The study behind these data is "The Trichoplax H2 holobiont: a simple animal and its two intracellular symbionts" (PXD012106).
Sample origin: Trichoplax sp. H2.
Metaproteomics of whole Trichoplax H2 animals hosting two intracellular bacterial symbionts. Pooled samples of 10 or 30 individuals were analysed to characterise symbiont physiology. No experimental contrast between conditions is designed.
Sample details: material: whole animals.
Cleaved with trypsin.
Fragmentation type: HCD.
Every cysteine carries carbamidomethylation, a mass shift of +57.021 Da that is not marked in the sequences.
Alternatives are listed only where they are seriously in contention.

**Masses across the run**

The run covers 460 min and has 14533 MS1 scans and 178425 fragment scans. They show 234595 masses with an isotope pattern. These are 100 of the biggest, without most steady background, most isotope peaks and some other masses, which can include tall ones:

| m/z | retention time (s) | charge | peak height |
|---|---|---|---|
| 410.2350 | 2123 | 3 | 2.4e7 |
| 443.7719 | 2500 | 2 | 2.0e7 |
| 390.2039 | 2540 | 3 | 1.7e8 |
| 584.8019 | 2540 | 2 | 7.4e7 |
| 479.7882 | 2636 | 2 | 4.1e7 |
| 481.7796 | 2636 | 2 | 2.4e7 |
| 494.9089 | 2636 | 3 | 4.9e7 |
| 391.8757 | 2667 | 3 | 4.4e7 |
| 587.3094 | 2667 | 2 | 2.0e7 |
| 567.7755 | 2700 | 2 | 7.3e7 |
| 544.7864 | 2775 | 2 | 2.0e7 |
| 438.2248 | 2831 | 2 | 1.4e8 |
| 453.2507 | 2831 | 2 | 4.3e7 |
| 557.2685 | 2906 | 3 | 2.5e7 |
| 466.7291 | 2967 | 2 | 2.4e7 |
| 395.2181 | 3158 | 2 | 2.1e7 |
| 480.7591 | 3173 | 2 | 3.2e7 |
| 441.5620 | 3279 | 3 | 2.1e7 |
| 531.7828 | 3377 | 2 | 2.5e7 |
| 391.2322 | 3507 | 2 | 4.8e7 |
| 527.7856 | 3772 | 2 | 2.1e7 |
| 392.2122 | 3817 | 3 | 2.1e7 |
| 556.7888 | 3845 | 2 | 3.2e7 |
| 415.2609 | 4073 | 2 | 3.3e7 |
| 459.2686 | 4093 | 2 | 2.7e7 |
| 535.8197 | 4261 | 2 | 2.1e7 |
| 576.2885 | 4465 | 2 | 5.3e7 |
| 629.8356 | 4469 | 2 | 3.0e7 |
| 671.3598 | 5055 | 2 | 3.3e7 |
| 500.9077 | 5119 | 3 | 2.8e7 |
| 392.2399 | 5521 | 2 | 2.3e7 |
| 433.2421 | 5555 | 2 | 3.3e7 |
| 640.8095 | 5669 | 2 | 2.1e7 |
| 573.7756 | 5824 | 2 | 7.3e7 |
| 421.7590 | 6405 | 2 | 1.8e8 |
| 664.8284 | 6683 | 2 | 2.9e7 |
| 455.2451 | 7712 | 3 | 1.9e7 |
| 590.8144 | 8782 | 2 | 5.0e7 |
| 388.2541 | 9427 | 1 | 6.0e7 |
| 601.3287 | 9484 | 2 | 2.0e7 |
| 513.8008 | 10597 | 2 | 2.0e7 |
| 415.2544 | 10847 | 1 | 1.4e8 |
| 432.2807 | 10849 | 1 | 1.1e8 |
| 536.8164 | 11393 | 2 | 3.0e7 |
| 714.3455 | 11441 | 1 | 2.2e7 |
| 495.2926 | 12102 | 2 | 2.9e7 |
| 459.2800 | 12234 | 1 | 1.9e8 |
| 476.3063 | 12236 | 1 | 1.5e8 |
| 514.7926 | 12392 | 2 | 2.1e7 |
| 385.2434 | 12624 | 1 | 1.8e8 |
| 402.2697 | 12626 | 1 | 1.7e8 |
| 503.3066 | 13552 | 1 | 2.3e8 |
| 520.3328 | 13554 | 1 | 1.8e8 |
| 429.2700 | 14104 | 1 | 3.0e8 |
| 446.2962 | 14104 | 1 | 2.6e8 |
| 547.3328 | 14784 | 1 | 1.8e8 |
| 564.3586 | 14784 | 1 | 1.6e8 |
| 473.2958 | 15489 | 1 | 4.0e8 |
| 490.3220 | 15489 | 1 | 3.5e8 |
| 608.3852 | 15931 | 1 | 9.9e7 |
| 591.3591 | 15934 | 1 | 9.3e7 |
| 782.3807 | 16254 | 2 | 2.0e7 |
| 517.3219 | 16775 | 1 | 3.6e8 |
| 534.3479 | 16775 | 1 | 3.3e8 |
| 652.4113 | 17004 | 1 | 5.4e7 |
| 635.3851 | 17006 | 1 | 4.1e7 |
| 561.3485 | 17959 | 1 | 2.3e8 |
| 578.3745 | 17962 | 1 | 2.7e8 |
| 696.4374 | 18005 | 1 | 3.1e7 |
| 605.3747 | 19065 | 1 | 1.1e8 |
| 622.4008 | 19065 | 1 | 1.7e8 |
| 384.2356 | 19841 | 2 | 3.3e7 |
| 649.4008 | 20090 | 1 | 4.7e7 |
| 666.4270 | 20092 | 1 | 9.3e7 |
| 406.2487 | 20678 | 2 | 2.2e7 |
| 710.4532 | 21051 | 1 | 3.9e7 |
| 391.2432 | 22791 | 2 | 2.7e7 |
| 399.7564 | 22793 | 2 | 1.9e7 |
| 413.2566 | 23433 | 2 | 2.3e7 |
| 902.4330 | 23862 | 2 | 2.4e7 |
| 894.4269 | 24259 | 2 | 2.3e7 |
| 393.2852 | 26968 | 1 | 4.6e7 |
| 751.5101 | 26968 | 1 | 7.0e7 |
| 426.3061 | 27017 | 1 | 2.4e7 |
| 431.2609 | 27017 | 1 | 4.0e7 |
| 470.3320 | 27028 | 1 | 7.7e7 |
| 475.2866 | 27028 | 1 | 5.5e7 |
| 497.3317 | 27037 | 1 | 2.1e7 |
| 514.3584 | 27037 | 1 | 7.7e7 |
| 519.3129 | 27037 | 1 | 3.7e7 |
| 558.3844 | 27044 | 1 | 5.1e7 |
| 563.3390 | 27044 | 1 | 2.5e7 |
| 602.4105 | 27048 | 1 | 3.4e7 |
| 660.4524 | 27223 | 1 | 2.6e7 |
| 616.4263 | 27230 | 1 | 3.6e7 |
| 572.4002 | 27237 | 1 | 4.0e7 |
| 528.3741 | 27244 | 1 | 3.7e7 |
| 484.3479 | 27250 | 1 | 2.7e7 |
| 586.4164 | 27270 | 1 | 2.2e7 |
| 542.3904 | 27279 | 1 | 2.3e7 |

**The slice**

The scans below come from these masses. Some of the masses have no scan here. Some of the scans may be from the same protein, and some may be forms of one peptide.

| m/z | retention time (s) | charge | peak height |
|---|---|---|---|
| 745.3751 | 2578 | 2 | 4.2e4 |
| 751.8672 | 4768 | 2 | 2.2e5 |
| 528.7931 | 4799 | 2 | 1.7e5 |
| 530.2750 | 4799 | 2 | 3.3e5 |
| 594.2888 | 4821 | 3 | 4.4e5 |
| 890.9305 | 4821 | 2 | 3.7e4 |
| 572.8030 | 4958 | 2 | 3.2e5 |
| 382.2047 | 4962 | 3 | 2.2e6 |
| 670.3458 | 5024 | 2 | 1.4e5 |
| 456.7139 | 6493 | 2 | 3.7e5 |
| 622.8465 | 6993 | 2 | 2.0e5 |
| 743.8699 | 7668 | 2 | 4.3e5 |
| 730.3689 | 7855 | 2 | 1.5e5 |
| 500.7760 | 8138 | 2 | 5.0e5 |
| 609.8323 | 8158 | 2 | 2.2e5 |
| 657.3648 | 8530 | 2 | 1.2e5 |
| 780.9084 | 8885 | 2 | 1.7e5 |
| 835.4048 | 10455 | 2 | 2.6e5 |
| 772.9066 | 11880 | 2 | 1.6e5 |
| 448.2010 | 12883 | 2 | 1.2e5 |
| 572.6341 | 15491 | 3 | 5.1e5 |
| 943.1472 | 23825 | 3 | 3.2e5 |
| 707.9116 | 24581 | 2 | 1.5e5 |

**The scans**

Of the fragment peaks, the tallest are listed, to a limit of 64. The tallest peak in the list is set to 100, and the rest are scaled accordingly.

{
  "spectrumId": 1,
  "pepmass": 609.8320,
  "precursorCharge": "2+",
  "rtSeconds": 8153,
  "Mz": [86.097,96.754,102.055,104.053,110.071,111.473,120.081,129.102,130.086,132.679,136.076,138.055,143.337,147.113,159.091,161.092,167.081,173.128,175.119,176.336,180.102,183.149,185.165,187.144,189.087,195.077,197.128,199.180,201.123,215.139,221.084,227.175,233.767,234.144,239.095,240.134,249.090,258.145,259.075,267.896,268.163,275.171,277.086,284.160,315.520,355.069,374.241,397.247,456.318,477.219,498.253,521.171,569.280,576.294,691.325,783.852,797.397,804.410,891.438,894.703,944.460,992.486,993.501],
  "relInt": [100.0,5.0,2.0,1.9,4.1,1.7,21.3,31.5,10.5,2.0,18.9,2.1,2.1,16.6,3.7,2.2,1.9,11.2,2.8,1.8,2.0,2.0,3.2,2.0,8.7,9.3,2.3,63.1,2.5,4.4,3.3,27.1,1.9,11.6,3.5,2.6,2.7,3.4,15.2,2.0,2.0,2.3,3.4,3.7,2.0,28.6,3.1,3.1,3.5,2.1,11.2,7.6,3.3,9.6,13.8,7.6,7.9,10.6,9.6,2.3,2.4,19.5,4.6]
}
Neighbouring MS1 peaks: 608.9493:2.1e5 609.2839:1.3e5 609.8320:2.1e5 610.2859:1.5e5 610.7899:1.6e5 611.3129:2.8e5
Likeliest peptide: LLTSIDSDVQK
Match confidence: 0.99
Lower-ranked matches: none
Ions assigned:
m/z 147.113: y1
m/z 275.171: y2
m/z 374.241: y3
m/z 576.294: y5
m/z 691.325: y6
m/z 804.410: y7
m/z 891.438: y8
m/z 992.486: y9
m/z 227.175: b2
m/z 129.102: y1-H2O
m/z 130.086: y1-NH3
m/z 258.145: y2-NH3
m/z 397.247: b4-H2O
m/z 199.180: a2
m/z 161.092: int(TS-CO)
m/z 173.128: int(SI-CO)
m/z 187.144: int(LT-CO)
m/z 189.087: int(TS)
m/z 197.128: int(LT-H2O)
m/z 201.123: int(SI)
m/z 215.139: int(LT)
m/z 86.097: L/I immonium

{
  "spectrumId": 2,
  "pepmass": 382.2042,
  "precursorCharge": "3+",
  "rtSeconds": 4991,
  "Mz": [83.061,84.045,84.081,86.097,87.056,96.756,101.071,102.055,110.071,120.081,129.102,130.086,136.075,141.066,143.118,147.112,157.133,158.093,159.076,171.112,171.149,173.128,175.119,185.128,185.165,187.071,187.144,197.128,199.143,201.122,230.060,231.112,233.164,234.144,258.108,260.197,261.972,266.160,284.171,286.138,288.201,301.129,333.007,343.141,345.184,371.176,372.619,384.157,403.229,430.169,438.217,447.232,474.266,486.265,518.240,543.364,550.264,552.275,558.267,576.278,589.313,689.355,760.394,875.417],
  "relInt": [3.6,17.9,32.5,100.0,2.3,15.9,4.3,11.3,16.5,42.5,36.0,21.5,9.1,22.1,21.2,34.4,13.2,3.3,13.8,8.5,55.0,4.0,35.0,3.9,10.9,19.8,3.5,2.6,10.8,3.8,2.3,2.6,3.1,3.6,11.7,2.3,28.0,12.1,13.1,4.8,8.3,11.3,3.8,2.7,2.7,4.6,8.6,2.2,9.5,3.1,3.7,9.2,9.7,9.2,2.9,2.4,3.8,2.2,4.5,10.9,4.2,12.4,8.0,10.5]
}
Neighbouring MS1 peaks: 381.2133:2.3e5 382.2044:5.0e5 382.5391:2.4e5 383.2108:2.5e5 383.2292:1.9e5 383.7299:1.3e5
Likeliest peptide: VVADALEYHK
Match confidence: 0.99
Lower-ranked matches: none
Ions assigned:
m/z 147.112: y1
m/z 284.171: y2
m/z 447.232: y3
m/z 576.278: y4
m/z 689.355: y5
m/z 345.184: y5²⁺
m/z 760.394: y6
m/z 875.417: y7
m/z 438.217: y7²⁺
m/z 199.143: b2
m/z 129.102: y1-H2O
m/z 130.086: y1-NH3
m/z 266.160: y2-H2O
m/z 558.267: y4-H2O
m/z 171.149: a2
m/z 258.108: int(ADA)
m/z 286.138: int(VAD)
m/z 430.169: int(EYH)
m/z 84.045: E-H2O immonium
m/z 84.081: K-NH3 immonium
m/z 86.097: L/I immonium
m/z 102.055: E immonium
m/z 110.071: H immonium
m/z 136.075: Y immonium

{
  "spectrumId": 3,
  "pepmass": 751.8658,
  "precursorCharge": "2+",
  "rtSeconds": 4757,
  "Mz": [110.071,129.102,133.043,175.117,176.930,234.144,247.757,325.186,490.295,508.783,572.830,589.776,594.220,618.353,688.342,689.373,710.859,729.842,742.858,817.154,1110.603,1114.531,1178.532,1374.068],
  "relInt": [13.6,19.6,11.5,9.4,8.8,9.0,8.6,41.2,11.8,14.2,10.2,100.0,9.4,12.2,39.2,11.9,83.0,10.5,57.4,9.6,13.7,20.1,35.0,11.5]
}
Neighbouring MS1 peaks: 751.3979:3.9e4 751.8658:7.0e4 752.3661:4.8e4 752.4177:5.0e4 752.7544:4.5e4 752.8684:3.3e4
Likeliest peptide: QPVPSNM(+15.99)DQTLTR
Match confidence: 0.90
Lower-ranked matches: none
Ions assigned:
m/z 175.117: y1
m/z 490.295: y4
m/z 618.353: y5
m/z 1178.532: y10
m/z 589.776: y10²⁺
m/z 325.186: b3
m/z 742.858: prec-H2O²⁺

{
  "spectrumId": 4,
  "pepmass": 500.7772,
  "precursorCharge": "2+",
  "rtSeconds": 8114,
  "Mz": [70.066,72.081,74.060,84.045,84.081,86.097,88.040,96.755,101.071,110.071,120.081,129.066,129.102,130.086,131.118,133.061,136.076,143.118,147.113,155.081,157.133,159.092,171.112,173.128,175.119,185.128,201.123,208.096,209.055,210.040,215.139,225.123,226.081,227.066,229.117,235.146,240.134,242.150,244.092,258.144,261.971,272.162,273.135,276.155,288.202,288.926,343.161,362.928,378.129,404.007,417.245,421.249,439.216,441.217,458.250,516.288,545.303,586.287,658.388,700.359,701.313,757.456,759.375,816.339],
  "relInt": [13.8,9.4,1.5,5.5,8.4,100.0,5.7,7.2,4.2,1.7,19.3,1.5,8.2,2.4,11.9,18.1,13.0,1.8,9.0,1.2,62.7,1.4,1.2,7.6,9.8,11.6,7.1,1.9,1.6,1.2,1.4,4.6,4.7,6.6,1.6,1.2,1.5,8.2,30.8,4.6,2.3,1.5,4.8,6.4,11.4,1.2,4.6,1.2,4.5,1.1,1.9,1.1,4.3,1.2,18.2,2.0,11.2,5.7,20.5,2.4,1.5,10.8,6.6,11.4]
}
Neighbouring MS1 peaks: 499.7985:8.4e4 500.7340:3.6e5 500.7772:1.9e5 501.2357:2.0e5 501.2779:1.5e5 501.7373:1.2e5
Likeliest peptide: DQVLQELR
Match confidence: 0.99
Lower-ranked matches: none
Ions assigned:
m/z 175.119: y1
m/z 288.202: y2
m/z 417.245: y3
m/z 545.303: y4
m/z 658.388: y5
m/z 757.456: y6
m/z 244.092: b2
m/z 343.161: b3
m/z 226.081: b2-H2O
m/z 227.066: b2-NH3
m/z 439.216: b4-NH3
m/z 88.040: a1
m/z 242.150: int(LQ)
m/z 72.081: V immonium
m/z 84.045: E-H2O immonium
m/z 86.097: L/I immonium
m/z 101.071: Q immonium

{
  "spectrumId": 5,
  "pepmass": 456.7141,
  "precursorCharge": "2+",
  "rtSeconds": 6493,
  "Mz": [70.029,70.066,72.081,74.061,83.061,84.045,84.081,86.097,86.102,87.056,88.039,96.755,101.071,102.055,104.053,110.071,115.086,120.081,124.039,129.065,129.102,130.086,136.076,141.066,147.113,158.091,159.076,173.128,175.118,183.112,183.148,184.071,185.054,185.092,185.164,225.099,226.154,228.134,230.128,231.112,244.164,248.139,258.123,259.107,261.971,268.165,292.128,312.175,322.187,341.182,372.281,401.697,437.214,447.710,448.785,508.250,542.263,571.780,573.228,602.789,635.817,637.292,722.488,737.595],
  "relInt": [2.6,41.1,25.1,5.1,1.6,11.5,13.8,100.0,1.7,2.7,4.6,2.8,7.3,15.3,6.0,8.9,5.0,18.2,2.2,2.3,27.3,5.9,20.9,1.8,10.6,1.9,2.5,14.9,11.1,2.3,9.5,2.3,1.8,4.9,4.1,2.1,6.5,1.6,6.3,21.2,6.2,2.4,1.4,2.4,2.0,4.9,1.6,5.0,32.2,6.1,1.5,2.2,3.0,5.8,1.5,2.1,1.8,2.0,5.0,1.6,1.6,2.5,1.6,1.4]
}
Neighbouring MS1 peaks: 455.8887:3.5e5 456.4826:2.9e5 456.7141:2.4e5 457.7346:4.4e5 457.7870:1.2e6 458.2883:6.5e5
Likeliest peptide: QFEADFR
Match confidence: 0.99
Lower-ranked matches: none
Ions assigned:
m/z 175.118: y1
m/z 322.187: y2
m/z 437.214: y3
m/z 508.250: y4
m/z 637.292: y5
m/z 158.091: y1-NH3
m/z 258.123: b2-H2O
m/z 259.107: b2-NH3
m/z 573.228: b5-H2O
m/z 101.071: a1
m/z 248.139: a2
m/z 447.710: prec-H2O²⁺
m/z 84.045: E-H2O immonium
m/z 88.039: D immonium
m/z 102.055: E immonium
m/z 120.081: F immonium

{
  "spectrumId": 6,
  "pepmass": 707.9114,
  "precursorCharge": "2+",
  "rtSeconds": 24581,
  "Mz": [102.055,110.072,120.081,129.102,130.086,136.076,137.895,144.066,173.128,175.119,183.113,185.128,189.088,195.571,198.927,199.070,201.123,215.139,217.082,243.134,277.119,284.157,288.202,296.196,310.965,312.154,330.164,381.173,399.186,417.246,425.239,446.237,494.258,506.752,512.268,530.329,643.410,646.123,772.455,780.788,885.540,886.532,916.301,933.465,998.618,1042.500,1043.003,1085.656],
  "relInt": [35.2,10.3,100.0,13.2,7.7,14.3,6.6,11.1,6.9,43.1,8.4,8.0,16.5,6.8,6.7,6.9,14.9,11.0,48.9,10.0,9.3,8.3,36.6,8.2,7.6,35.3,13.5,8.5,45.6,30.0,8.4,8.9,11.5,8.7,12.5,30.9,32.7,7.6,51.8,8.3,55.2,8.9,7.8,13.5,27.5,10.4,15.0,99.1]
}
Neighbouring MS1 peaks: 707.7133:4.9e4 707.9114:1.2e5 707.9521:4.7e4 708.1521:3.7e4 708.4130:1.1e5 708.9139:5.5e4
Likeliest peptide: DTISLLEILELR
Match confidence: 0.99
Lower-ranked matches: none
Ions assigned:
m/z 175.119: y1
m/z 288.202: y2
m/z 417.246: y3
m/z 530.329: y4
m/z 643.410: y5
m/z 772.455: y6
m/z 885.540: y7
m/z 998.618: y8
m/z 1085.656: y9
m/z 217.082: b2
m/z 330.164: b3
m/z 199.070: b2-H2O
m/z 312.154: b3-H2O
m/z 399.186: b4-H2O
m/z 512.268: b5-H2O
m/z 189.088: a2
m/z 173.128: int(IS-CO)
m/z 183.113: int(IS-H2O)
m/z 201.123: int(IS)
m/z 215.139: int(TI)
m/z 243.134: int(LE)
m/z 102.055: E immonium

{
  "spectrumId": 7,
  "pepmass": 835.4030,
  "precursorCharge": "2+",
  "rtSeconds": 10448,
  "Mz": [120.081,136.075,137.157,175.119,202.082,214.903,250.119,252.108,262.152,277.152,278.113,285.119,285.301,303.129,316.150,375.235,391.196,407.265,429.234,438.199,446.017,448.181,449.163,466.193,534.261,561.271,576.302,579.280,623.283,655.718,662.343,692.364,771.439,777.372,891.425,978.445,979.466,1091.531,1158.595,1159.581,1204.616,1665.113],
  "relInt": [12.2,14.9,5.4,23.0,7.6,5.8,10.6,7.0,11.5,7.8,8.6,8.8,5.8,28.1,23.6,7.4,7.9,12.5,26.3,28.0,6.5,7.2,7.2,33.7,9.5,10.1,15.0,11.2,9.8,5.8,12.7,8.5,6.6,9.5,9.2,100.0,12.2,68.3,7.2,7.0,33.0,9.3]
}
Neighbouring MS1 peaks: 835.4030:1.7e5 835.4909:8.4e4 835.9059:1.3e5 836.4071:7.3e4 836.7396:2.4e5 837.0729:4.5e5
Likeliest peptide: TSNYLISNDATDLSR
Match confidence: 0.99
Lower-ranked matches: none
Ions assigned:
m/z 175.119: y1
m/z 262.152: y2
m/z 375.235: y3
m/z 662.343: y6
m/z 777.372: y7
m/z 891.425: y8
m/z 978.445: y9
m/z 1091.531: y10
m/z 1204.616: y11
m/z 303.129: b3
m/z 466.193: b4
m/z 579.280: b5
m/z 692.364: b6
m/z 285.119: b3-H2O
m/z 448.181: b4-H2O
m/z 449.163: b4-NH3
m/z 561.271: b5-H2O
m/z 438.199: a4
m/z 202.082: int(SN)
m/z 250.119: int(NY-CO)
m/z 277.152: int(YL)
m/z 278.113: int(NY)
m/z 316.150: int(DLS)
m/z 391.196: int(NYL)
m/z 136.075: Y immonium

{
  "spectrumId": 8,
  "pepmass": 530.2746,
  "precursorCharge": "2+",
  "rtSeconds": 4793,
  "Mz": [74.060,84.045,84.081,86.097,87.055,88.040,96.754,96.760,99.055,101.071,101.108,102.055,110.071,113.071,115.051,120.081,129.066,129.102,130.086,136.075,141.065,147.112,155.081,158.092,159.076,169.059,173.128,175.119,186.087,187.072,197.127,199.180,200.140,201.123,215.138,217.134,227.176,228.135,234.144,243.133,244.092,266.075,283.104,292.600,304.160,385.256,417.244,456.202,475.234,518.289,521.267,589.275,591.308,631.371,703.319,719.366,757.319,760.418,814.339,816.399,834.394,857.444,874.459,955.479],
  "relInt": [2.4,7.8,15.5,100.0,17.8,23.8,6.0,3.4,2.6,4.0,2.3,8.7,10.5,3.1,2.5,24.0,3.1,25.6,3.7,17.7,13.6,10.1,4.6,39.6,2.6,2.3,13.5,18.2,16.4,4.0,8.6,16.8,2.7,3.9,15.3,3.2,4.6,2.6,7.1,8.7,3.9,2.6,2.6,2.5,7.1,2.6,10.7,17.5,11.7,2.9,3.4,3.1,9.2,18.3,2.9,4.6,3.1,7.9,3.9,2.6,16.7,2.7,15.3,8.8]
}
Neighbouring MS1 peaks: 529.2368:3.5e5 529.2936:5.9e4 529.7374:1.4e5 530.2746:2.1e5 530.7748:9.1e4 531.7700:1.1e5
Likeliest peptide: NANETLLER
Match confidence: 0.99
Lower-ranked matches: none
Ions assigned:
m/z 175.119: y1
m/z 304.160: y2
m/z 417.244: y3
m/z 631.371: y5
m/z 760.418: y6
m/z 874.459: y7
m/z 186.087: b2
m/z 169.059: b2-NH3
m/z 283.104: b3-NH3
m/z 87.055: a1
m/z 158.092: a2
m/z 521.267: prec-H2O²⁺
m/z 197.127: int(TL-H2O)
m/z 199.180: int(LL-CO)
m/z 215.138: int(TL)
m/z 227.176: int(LL)
m/z 243.133: int(LE)
m/z 244.092: int(NE)
m/z 74.060: T immonium
m/z 84.045: E-H2O immonium
m/z 86.097: L/I immonium
m/z 102.055: E immonium

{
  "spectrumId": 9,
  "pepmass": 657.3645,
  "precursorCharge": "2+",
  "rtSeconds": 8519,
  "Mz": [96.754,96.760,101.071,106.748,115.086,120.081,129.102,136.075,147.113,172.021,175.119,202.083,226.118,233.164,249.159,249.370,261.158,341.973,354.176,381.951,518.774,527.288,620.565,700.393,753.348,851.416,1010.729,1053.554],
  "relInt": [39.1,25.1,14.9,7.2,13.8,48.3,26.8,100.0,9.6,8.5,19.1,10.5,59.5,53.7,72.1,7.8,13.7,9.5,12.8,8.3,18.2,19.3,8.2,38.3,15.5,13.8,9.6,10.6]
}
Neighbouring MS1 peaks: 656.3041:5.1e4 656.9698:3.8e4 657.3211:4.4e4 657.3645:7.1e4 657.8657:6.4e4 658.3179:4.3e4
Likeliest peptide: IFPQQPAALSNK
Match confidence: 0.90
Lower-ranked matches: none
Ions assigned:
m/z 147.113: y1
m/z 700.393: y7
m/z 527.288: y10²⁺
m/z 261.158: b2
m/z 1053.554: b10
m/z 129.102: y1-H2O
m/z 518.774: y10-NH3²⁺
m/z 233.164: a2
m/z 354.176: int(PQQ)
m/z 101.071: Q immonium
m/z 120.081: F immonium

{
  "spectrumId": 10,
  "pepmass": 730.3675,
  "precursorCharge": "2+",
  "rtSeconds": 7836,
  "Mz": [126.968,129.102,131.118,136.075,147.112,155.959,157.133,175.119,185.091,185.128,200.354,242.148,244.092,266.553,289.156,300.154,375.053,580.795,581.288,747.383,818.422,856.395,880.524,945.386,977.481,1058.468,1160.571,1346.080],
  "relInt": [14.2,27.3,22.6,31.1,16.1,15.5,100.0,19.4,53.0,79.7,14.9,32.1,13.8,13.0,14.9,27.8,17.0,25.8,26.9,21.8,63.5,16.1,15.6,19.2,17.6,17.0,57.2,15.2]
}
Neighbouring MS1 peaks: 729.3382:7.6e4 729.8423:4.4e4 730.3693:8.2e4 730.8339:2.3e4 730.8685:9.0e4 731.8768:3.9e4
Likeliest peptide: ALDPSSAAAEEGTIK
Match confidence: 0.90
Lower-ranked matches: none
Ions assigned:
m/z 147.112: y1
m/z 747.383: y7
m/z 818.422: y8
m/z 1160.571: y12
m/z 580.795: y12²⁺
m/z 185.128: b2
m/z 300.154: b3
m/z 129.102: y1-H2O
m/z 157.133: a2
m/z 185.091: int(PS)

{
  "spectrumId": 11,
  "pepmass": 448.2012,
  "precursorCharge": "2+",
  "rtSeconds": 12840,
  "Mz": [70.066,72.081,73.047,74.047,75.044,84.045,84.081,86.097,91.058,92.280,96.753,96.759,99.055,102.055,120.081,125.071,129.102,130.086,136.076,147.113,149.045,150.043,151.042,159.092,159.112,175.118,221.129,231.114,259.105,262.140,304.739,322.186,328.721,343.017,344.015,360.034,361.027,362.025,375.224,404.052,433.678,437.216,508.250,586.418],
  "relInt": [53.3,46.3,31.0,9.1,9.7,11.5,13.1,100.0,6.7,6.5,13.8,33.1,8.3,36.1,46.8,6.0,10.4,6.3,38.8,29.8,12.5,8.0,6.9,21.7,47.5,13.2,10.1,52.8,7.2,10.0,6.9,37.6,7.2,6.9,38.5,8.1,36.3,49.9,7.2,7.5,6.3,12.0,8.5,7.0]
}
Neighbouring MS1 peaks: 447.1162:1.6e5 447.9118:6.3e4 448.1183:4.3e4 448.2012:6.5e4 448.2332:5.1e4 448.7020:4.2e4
Relative to scan 5, this peptide measures about 17.03 Da lighter. The peaks in common include scan 5's y1, y2, y3 and y4.
Likeliest peptide: (-17.03)-QFEADFR
Match confidence: 0.98
Lower-ranked matches: none
Ions assigned:
m/z 175.118: y1
m/z 322.186: y2
m/z 437.216: y3
m/z 508.250: y4
m/z 259.105: b2
m/z 84.045: a1
m/z 231.114: a2
m/z 102.055: E immonium
m/z 120.081: F immonium

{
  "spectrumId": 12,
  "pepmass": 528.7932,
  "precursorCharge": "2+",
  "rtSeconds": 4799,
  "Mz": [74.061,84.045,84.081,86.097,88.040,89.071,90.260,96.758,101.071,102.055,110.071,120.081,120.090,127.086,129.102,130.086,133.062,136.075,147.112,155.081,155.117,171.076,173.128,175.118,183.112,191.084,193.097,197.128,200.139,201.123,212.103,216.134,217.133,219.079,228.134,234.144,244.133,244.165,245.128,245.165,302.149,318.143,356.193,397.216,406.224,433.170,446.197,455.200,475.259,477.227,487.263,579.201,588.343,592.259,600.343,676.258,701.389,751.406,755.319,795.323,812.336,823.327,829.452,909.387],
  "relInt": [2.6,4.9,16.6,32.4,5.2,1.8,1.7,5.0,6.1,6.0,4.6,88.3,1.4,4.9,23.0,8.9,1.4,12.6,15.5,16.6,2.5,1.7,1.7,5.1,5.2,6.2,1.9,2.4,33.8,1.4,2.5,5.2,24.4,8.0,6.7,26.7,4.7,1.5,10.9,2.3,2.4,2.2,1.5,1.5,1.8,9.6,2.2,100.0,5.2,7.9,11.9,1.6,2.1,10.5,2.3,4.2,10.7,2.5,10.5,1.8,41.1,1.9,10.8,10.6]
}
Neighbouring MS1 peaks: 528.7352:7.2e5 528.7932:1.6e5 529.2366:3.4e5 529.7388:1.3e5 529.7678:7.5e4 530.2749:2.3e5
Likeliest peptide: NIQTLPNTR
Match confidence: 0.98
Lower-ranked matches: none
Ions assigned:
m/z 175.118: y1
m/z 487.263: y4
m/z 244.133: y4²⁺
m/z 600.343: y5
m/z 701.389: y6
m/z 829.452: y7
m/z 228.134: b2
m/z 356.193: b3
m/z 406.224: y7-H2O²⁺
m/z 200.139: a2
m/z 74.061: T immonium
m/z 84.045: Q-NH3 immonium
m/z 86.097: L/I immonium
m/z 101.071: Q immonium
Probable second peptide in the scan: FPGYDNESK [z=2] - y1 147.112, y2 234.144, b2 245.128, b3 302.149, y4 477.227, y5 592.259, y6 755.319, y7 812.336, b7 823.327, y8 909.387

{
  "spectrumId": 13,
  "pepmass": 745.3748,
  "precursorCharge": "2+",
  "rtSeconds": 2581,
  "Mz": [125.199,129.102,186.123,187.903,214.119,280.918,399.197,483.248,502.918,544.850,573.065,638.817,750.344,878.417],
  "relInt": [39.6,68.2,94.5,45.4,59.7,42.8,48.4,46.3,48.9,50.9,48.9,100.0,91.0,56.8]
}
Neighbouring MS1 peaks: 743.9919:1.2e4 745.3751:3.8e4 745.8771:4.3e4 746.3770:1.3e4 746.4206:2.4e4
Likeliest peptide: NVGGANVKPCTSASK
Match confidence: 0.60
Lower-ranked matches: something unlisted [0.40]
Ions assigned:
m/z 750.344: y7
m/z 638.817: y13²⁺
m/z 214.119: b2
m/z 399.197: b5
m/z 129.102: y1-H2O
m/z 186.123: a2

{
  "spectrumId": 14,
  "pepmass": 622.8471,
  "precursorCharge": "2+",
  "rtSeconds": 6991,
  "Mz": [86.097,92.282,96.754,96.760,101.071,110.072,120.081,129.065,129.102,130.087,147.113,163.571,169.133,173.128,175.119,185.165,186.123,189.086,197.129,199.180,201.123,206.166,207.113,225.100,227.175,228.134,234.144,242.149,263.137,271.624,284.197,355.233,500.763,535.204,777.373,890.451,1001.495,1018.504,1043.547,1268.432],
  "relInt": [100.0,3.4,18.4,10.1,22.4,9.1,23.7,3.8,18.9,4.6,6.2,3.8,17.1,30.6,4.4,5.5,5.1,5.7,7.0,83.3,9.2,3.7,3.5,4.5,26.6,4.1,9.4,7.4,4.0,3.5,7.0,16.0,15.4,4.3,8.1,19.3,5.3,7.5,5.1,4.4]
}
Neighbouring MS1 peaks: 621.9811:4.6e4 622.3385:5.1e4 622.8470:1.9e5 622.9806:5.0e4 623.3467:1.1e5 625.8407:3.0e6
Likeliest peptide: IIQLNNTDVSK
Match confidence: 0.99
Lower-ranked matches: none
Ions assigned:
m/z 147.113: y1
m/z 234.144: y2
m/z 777.373: y7
m/z 890.451: y8
m/z 1018.504: y9
m/z 227.175: b2
m/z 355.233: b3
m/z 129.102: y1-H2O
m/z 130.087: y1-NH3
m/z 1001.495: y9-NH3
m/z 500.763: y9-H2O²⁺
m/z 199.180: a2
m/z 228.134: int(LN)
m/z 242.149: int(IQ)
m/z 86.097: L/I immonium
m/z 101.071: Q immonium

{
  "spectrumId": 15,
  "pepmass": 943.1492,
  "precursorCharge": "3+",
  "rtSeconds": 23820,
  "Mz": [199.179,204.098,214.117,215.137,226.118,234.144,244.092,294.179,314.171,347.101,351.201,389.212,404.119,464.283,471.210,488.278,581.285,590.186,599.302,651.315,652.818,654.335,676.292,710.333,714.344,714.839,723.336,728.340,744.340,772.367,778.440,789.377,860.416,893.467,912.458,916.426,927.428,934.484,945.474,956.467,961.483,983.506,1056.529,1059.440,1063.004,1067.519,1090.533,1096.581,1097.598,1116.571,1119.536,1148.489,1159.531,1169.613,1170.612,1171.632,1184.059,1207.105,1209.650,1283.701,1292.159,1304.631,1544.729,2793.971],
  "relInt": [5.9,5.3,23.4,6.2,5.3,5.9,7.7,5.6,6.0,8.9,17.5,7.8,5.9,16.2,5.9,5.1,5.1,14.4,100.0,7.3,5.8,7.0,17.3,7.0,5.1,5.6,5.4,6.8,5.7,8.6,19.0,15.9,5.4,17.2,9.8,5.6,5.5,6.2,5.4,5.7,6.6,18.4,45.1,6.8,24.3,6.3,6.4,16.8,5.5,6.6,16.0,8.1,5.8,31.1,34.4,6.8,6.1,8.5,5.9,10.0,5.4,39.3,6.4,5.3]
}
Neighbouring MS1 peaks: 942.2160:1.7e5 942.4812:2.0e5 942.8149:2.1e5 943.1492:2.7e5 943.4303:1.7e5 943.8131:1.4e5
Likeliest peptide: GSVGIDGSSNREELAAIIYDTNVLGFK isolated at M+2
Match confidence: 0.90
Lower-ranked matches: none
Ions assigned:
m/z 294.179: y2
m/z 351.201: y3
m/z 464.283: y4
m/z 778.440: y7
m/z 893.467: y8
m/z 1056.529: y9
m/z 1169.613: y10
m/z 1159.531: b12
m/z 772.367: b16²⁺
m/z 226.118: b3-H2O
m/z 728.340: b15-NH3²⁺
m/z 314.171: int(ELA)
m/z 1170.612: y10 iso1

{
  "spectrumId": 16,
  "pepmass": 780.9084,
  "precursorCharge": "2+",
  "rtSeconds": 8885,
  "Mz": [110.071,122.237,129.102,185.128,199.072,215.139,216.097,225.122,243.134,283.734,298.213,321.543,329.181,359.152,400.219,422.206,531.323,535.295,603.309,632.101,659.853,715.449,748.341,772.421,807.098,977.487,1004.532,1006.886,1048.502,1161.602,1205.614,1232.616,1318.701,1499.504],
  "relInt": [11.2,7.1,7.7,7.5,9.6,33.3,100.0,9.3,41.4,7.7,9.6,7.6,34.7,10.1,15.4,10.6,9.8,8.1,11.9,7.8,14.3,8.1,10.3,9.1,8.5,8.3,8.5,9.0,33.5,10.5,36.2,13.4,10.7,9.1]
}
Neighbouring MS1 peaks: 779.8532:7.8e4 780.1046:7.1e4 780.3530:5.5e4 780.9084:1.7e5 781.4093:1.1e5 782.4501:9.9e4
Likeliest peptide: SQIALANAQELM(+15.99)QK
Match confidence: 0.99
Lower-ranked matches: none
Ions assigned:
m/z 422.206: y3
m/z 535.295: y4
m/z 977.487: y8
m/z 1048.502: y9
m/z 1161.602: y10
m/z 1232.616: y11
m/z 216.097: b2
m/z 329.181: b3
m/z 400.219: b4
m/z 129.102: y1-H2O
m/z 199.072: b2-NH3
m/z 185.128: int(IA)
m/z 215.139: int(EL-CO)
m/z 225.122: int(EL-H2O)
m/z 243.134: int(EL)
m/z 298.213: int(IAL)

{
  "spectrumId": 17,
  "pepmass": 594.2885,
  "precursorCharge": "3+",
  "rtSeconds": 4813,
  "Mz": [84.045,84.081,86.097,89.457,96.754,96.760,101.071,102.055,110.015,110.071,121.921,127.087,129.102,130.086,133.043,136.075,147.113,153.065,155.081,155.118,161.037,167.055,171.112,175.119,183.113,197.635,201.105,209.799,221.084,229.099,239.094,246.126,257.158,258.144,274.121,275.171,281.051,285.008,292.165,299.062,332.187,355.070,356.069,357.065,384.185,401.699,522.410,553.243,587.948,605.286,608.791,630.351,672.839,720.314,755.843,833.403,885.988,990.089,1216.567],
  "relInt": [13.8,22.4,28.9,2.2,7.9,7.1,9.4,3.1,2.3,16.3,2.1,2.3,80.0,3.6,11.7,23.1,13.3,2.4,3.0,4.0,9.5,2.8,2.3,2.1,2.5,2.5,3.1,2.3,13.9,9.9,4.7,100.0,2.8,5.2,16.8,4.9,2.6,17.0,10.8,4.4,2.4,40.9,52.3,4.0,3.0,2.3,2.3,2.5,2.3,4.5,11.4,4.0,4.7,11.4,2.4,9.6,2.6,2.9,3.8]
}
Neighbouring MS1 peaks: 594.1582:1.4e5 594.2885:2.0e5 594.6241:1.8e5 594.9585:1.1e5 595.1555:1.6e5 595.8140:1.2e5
Likeliest peptide: CIYKPGTQLDNSEQK
Match confidence: 0.99
Lower-ranked matches: none
Ions assigned:
m/z 147.113: y1
m/z 275.171: y2
m/z 246.126: y4²⁺
m/z 605.286: y5
m/z 720.314: y6
m/z 833.403: y7
m/z 1216.567: y11
m/z 608.791: y11²⁺
m/z 672.839: y12²⁺
m/z 274.121: b2
m/z 129.102: y1-H2O
m/z 130.086: y1-NH3
m/z 257.158: y2-H2O
m/z 258.144: y2-NH3
m/z 401.699: b7-H2O²⁺
m/z 133.043: a1
m/z 384.185: int(PGTQ)
m/z 84.045: E-H2O immonium
m/z 84.081: K-NH3 immonium
m/z 86.097: L/I immonium
m/z 101.071: Q immonium
m/z 102.055: E immonium
m/z 136.075: Y immonium

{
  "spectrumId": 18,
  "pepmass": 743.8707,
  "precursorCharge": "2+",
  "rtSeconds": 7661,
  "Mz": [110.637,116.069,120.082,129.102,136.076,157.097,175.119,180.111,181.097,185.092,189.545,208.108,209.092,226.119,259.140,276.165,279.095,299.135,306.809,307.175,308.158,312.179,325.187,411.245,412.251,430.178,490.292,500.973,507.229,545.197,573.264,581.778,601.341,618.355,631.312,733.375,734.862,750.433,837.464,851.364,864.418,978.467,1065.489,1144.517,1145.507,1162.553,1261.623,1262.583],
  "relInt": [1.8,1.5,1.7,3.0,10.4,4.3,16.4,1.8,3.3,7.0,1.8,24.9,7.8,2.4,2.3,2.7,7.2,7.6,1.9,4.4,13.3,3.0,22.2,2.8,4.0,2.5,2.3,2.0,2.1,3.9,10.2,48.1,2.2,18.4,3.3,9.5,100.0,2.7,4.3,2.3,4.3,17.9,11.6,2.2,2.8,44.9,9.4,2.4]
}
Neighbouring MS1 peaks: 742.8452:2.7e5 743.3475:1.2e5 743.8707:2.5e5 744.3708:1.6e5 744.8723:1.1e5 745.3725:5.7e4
Relative to scan 3, the neutral mass is about 15.99 Da lighter. The peaks in common include scan 3's b3, y1, y4 and y5. Moved by the same mass, divided by the ion's charge: that scan's y10 to 1162.553, y10²⁺ to 581.778.
Likeliest peptide: QPVPSNMDQTLTR
Match confidence: 0.99
Lower-ranked matches: none
Ions assigned:
m/z 175.119: y1
m/z 276.165: y2
m/z 490.292: y4
m/z 618.355: y5
m/z 733.375: y6
m/z 864.418: y7
m/z 978.467: y8
m/z 1065.489: y9
m/z 1162.553: y10
m/z 581.778: y10²⁺
m/z 1261.623: y11
m/z 631.312: y11²⁺
m/z 226.119: b2
m/z 325.187: b3
m/z 259.140: y2-NH3
m/z 601.341: y5-NH3
m/z 1145.507: y10-NH3
m/z 573.264: y10-NH3²⁺
m/z 208.108: b2-H2O
m/z 209.092: b2-NH3
m/z 307.175: b3-H2O
m/z 308.158: b3-NH3
m/z 851.364: b8-H2O
m/z 734.862: prec-H2O²⁺
m/z 157.097: int(PS-CO)
m/z 185.092: int(PS)
m/z 299.135: int(PSN)
m/z 545.197: int(PSNMD)

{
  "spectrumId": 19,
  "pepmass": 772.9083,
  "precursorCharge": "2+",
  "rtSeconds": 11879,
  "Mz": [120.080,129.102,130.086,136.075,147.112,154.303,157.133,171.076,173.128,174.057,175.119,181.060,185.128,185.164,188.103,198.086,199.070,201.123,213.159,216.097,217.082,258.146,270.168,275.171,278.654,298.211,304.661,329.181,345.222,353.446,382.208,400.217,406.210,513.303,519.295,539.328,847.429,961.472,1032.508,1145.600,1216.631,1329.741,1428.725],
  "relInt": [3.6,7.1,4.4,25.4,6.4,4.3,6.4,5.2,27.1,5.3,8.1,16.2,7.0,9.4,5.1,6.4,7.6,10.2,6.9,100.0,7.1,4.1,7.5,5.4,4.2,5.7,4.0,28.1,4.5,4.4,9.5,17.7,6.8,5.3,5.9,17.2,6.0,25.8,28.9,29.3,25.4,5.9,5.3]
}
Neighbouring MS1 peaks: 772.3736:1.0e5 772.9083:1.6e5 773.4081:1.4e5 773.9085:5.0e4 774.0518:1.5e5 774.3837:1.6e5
Against scan 16, the neutral mass is about 16.00 Da lighter. The peaks in common include that scan's b2, b3 and b4. Shifted by that mass: scan 16's y3 to 406.210, y4 to 519.295, y8 to 961.472, y9 to 1032.508, y10 to 1145.600.
Likeliest peptide: SQIALANAQELMQK
Match confidence: 0.99
Lower-ranked matches: none
Ions assigned:
m/z 147.112: y1
m/z 275.171: y2
m/z 406.210: y3
m/z 519.295: y4
m/z 847.429: y7
m/z 961.472: y8
m/z 1032.508: y9
m/z 1145.600: y10
m/z 1216.631: y11
m/z 216.097: b2
m/z 329.181: b3
m/z 400.217: b4
m/z 513.303: b5
m/z 129.102: y1-H2O
m/z 130.086: y1-NH3
m/z 258.146: y2-NH3
m/z 198.086: b2-H2O
m/z 199.070: b2-NH3
m/z 382.208: b4-H2O
m/z 188.103: a2
m/z 157.133: int(IA-CO)
m/z 185.128: int(IA)
m/z 298.211: int(IAL)

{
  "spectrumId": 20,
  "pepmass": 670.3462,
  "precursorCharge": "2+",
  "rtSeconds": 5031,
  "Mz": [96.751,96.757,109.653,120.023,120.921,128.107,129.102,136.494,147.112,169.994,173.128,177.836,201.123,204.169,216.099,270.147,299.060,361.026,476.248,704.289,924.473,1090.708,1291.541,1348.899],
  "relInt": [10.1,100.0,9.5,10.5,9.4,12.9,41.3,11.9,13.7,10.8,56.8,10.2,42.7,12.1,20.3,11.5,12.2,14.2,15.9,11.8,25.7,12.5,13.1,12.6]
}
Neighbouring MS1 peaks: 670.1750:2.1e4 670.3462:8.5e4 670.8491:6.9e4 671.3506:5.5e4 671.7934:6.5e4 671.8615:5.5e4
Likeliest peptide: VTSQSTFINTNK
Match confidence: 0.90
Lower-ranked matches: none
Ions assigned:
m/z 147.112: y1
m/z 476.248: y4
m/z 924.473: y8
m/z 201.123: b2
m/z 129.102: y1-H2O
m/z 270.147: b3-H2O
m/z 173.128: a2

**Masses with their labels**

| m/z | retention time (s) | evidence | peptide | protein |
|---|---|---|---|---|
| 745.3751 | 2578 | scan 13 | NVGGANVKPCTSASK (uncertain) | protein-tyrosine-phosphatase (B3S630), if the peptide is right |
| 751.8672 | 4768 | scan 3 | QPVPSNM(+15.99)DQTLTR | Uncharacterized protein (B3S7N2) |
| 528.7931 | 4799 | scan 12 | NIQTLPNTR | EDR1/CTR1/ARMC3-like peptidase-like domain-containing protein (B3RZC4) |
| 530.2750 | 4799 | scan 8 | NANETLLER | Tubby-like protein (B3SBY7) |
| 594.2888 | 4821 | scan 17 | CIYKPGTQLDNSEQK | Mitochondrial import inner membrane translocase subunit (B3RYB3) |
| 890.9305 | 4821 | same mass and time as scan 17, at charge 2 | CIYKPGTQLDNSEQK | Mitochondrial import inner membrane translocase subunit (B3RYB3) |
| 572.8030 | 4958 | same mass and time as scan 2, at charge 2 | VVADALEYHK | Uncharacterized protein (B3S7N2) |
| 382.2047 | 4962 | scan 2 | VVADALEYHK | Uncharacterized protein (B3S7N2) |
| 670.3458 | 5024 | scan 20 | VTSQSTFINTNK | protein-tyrosine-phosphatase (B3S630) |
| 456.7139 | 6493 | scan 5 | QFEADFR | Uncharacterized protein (B3S7N2) |
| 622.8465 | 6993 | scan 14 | IIQLNNTDVSK | protein-tyrosine-phosphatase (B3S630) |
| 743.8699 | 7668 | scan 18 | QPVPSNMDQTLTR | Uncharacterized protein (B3S7N2) |
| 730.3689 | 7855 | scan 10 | ALDPSSAAAEEGTIK | protein-tyrosine-phosphatase (B3S630) |
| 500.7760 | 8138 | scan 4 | DQVLQELR | Mitochondrial import inner membrane translocase subunit (B3RYB3) |
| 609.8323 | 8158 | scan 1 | LLTSIDSDVQK | EDR1/CTR1/ARMC3-like peptidase-like domain-containing protein (B3RZC4) |
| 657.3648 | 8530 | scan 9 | IFPQQPAALSNK | protein-tyrosine-phosphatase (B3S630) |
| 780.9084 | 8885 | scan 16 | SQIALANAQELM(+15.99)QK | Mitochondrial import inner membrane translocase subunit (B3RYB3) |
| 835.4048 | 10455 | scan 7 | TSNYLISNDATDLSR | Tubby-like protein (B3SBY7) |
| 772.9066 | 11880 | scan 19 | SQIALANAQELMQK | Mitochondrial import inner membrane translocase subunit (B3RYB3) |
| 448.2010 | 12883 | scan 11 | (-17.03)-QFEADFR | Uncharacterized protein (B3S7N2) |
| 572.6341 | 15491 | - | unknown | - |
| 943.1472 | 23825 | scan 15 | GSVGIDGSSNREELAAIIYDTNVLGFK isolated at M+2 | Tubby-like protein (B3SBY7) |
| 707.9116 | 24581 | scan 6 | DTISLLEILELR | protein-tyrosine-phosphatase (B3S630) |

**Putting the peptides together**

- Scans 1 and 12: 2 peptides of EDR1/CTR1/ARMC3-like peptidase-like domain-containing protein (TRIADDRAFT_57401, B3RZC4, Trichoplax adhaerens). These scans cover residues 159-169 and 663-671 of its 800 residues.
- Scans 2, 3, 5, 11 and 18: 3 peptides of Uncharacterized protein (TRIADDRAFT_60231, B3S7N2, Trichoplax adhaerens). These scans cover residues 58-87 of its 139 residues.
- Scans 4, 16, 17 and 19: 3 peptides of Mitochondrial import inner membrane translocase subunit (TRIADDRAFT_25370, B3RYB3, Trichoplax adhaerens). These scans cover residues 7-28 and 37-51 of its 85 residues.
- Scans 6, 9, 10, 14 and 20: 5 peptides of protein-tyrosine-phosphatase (TRIADDRAFT_64201, B3S630, Trichoplax adhaerens). These scans cover residues 7-18, 1045-1059, 1506-1517, 1724-1734 and 1908-1919 of its 2269 residues. Scan 13 may belong here too.
- Scans 7, 8 and 15: 3 peptides of Tubby-like protein (TRIADDRAFT_33067, B3SBY7, Trichoplax adhaerens). These scans cover residues 51-65, 95-121 and 146-154 of its 247 residues.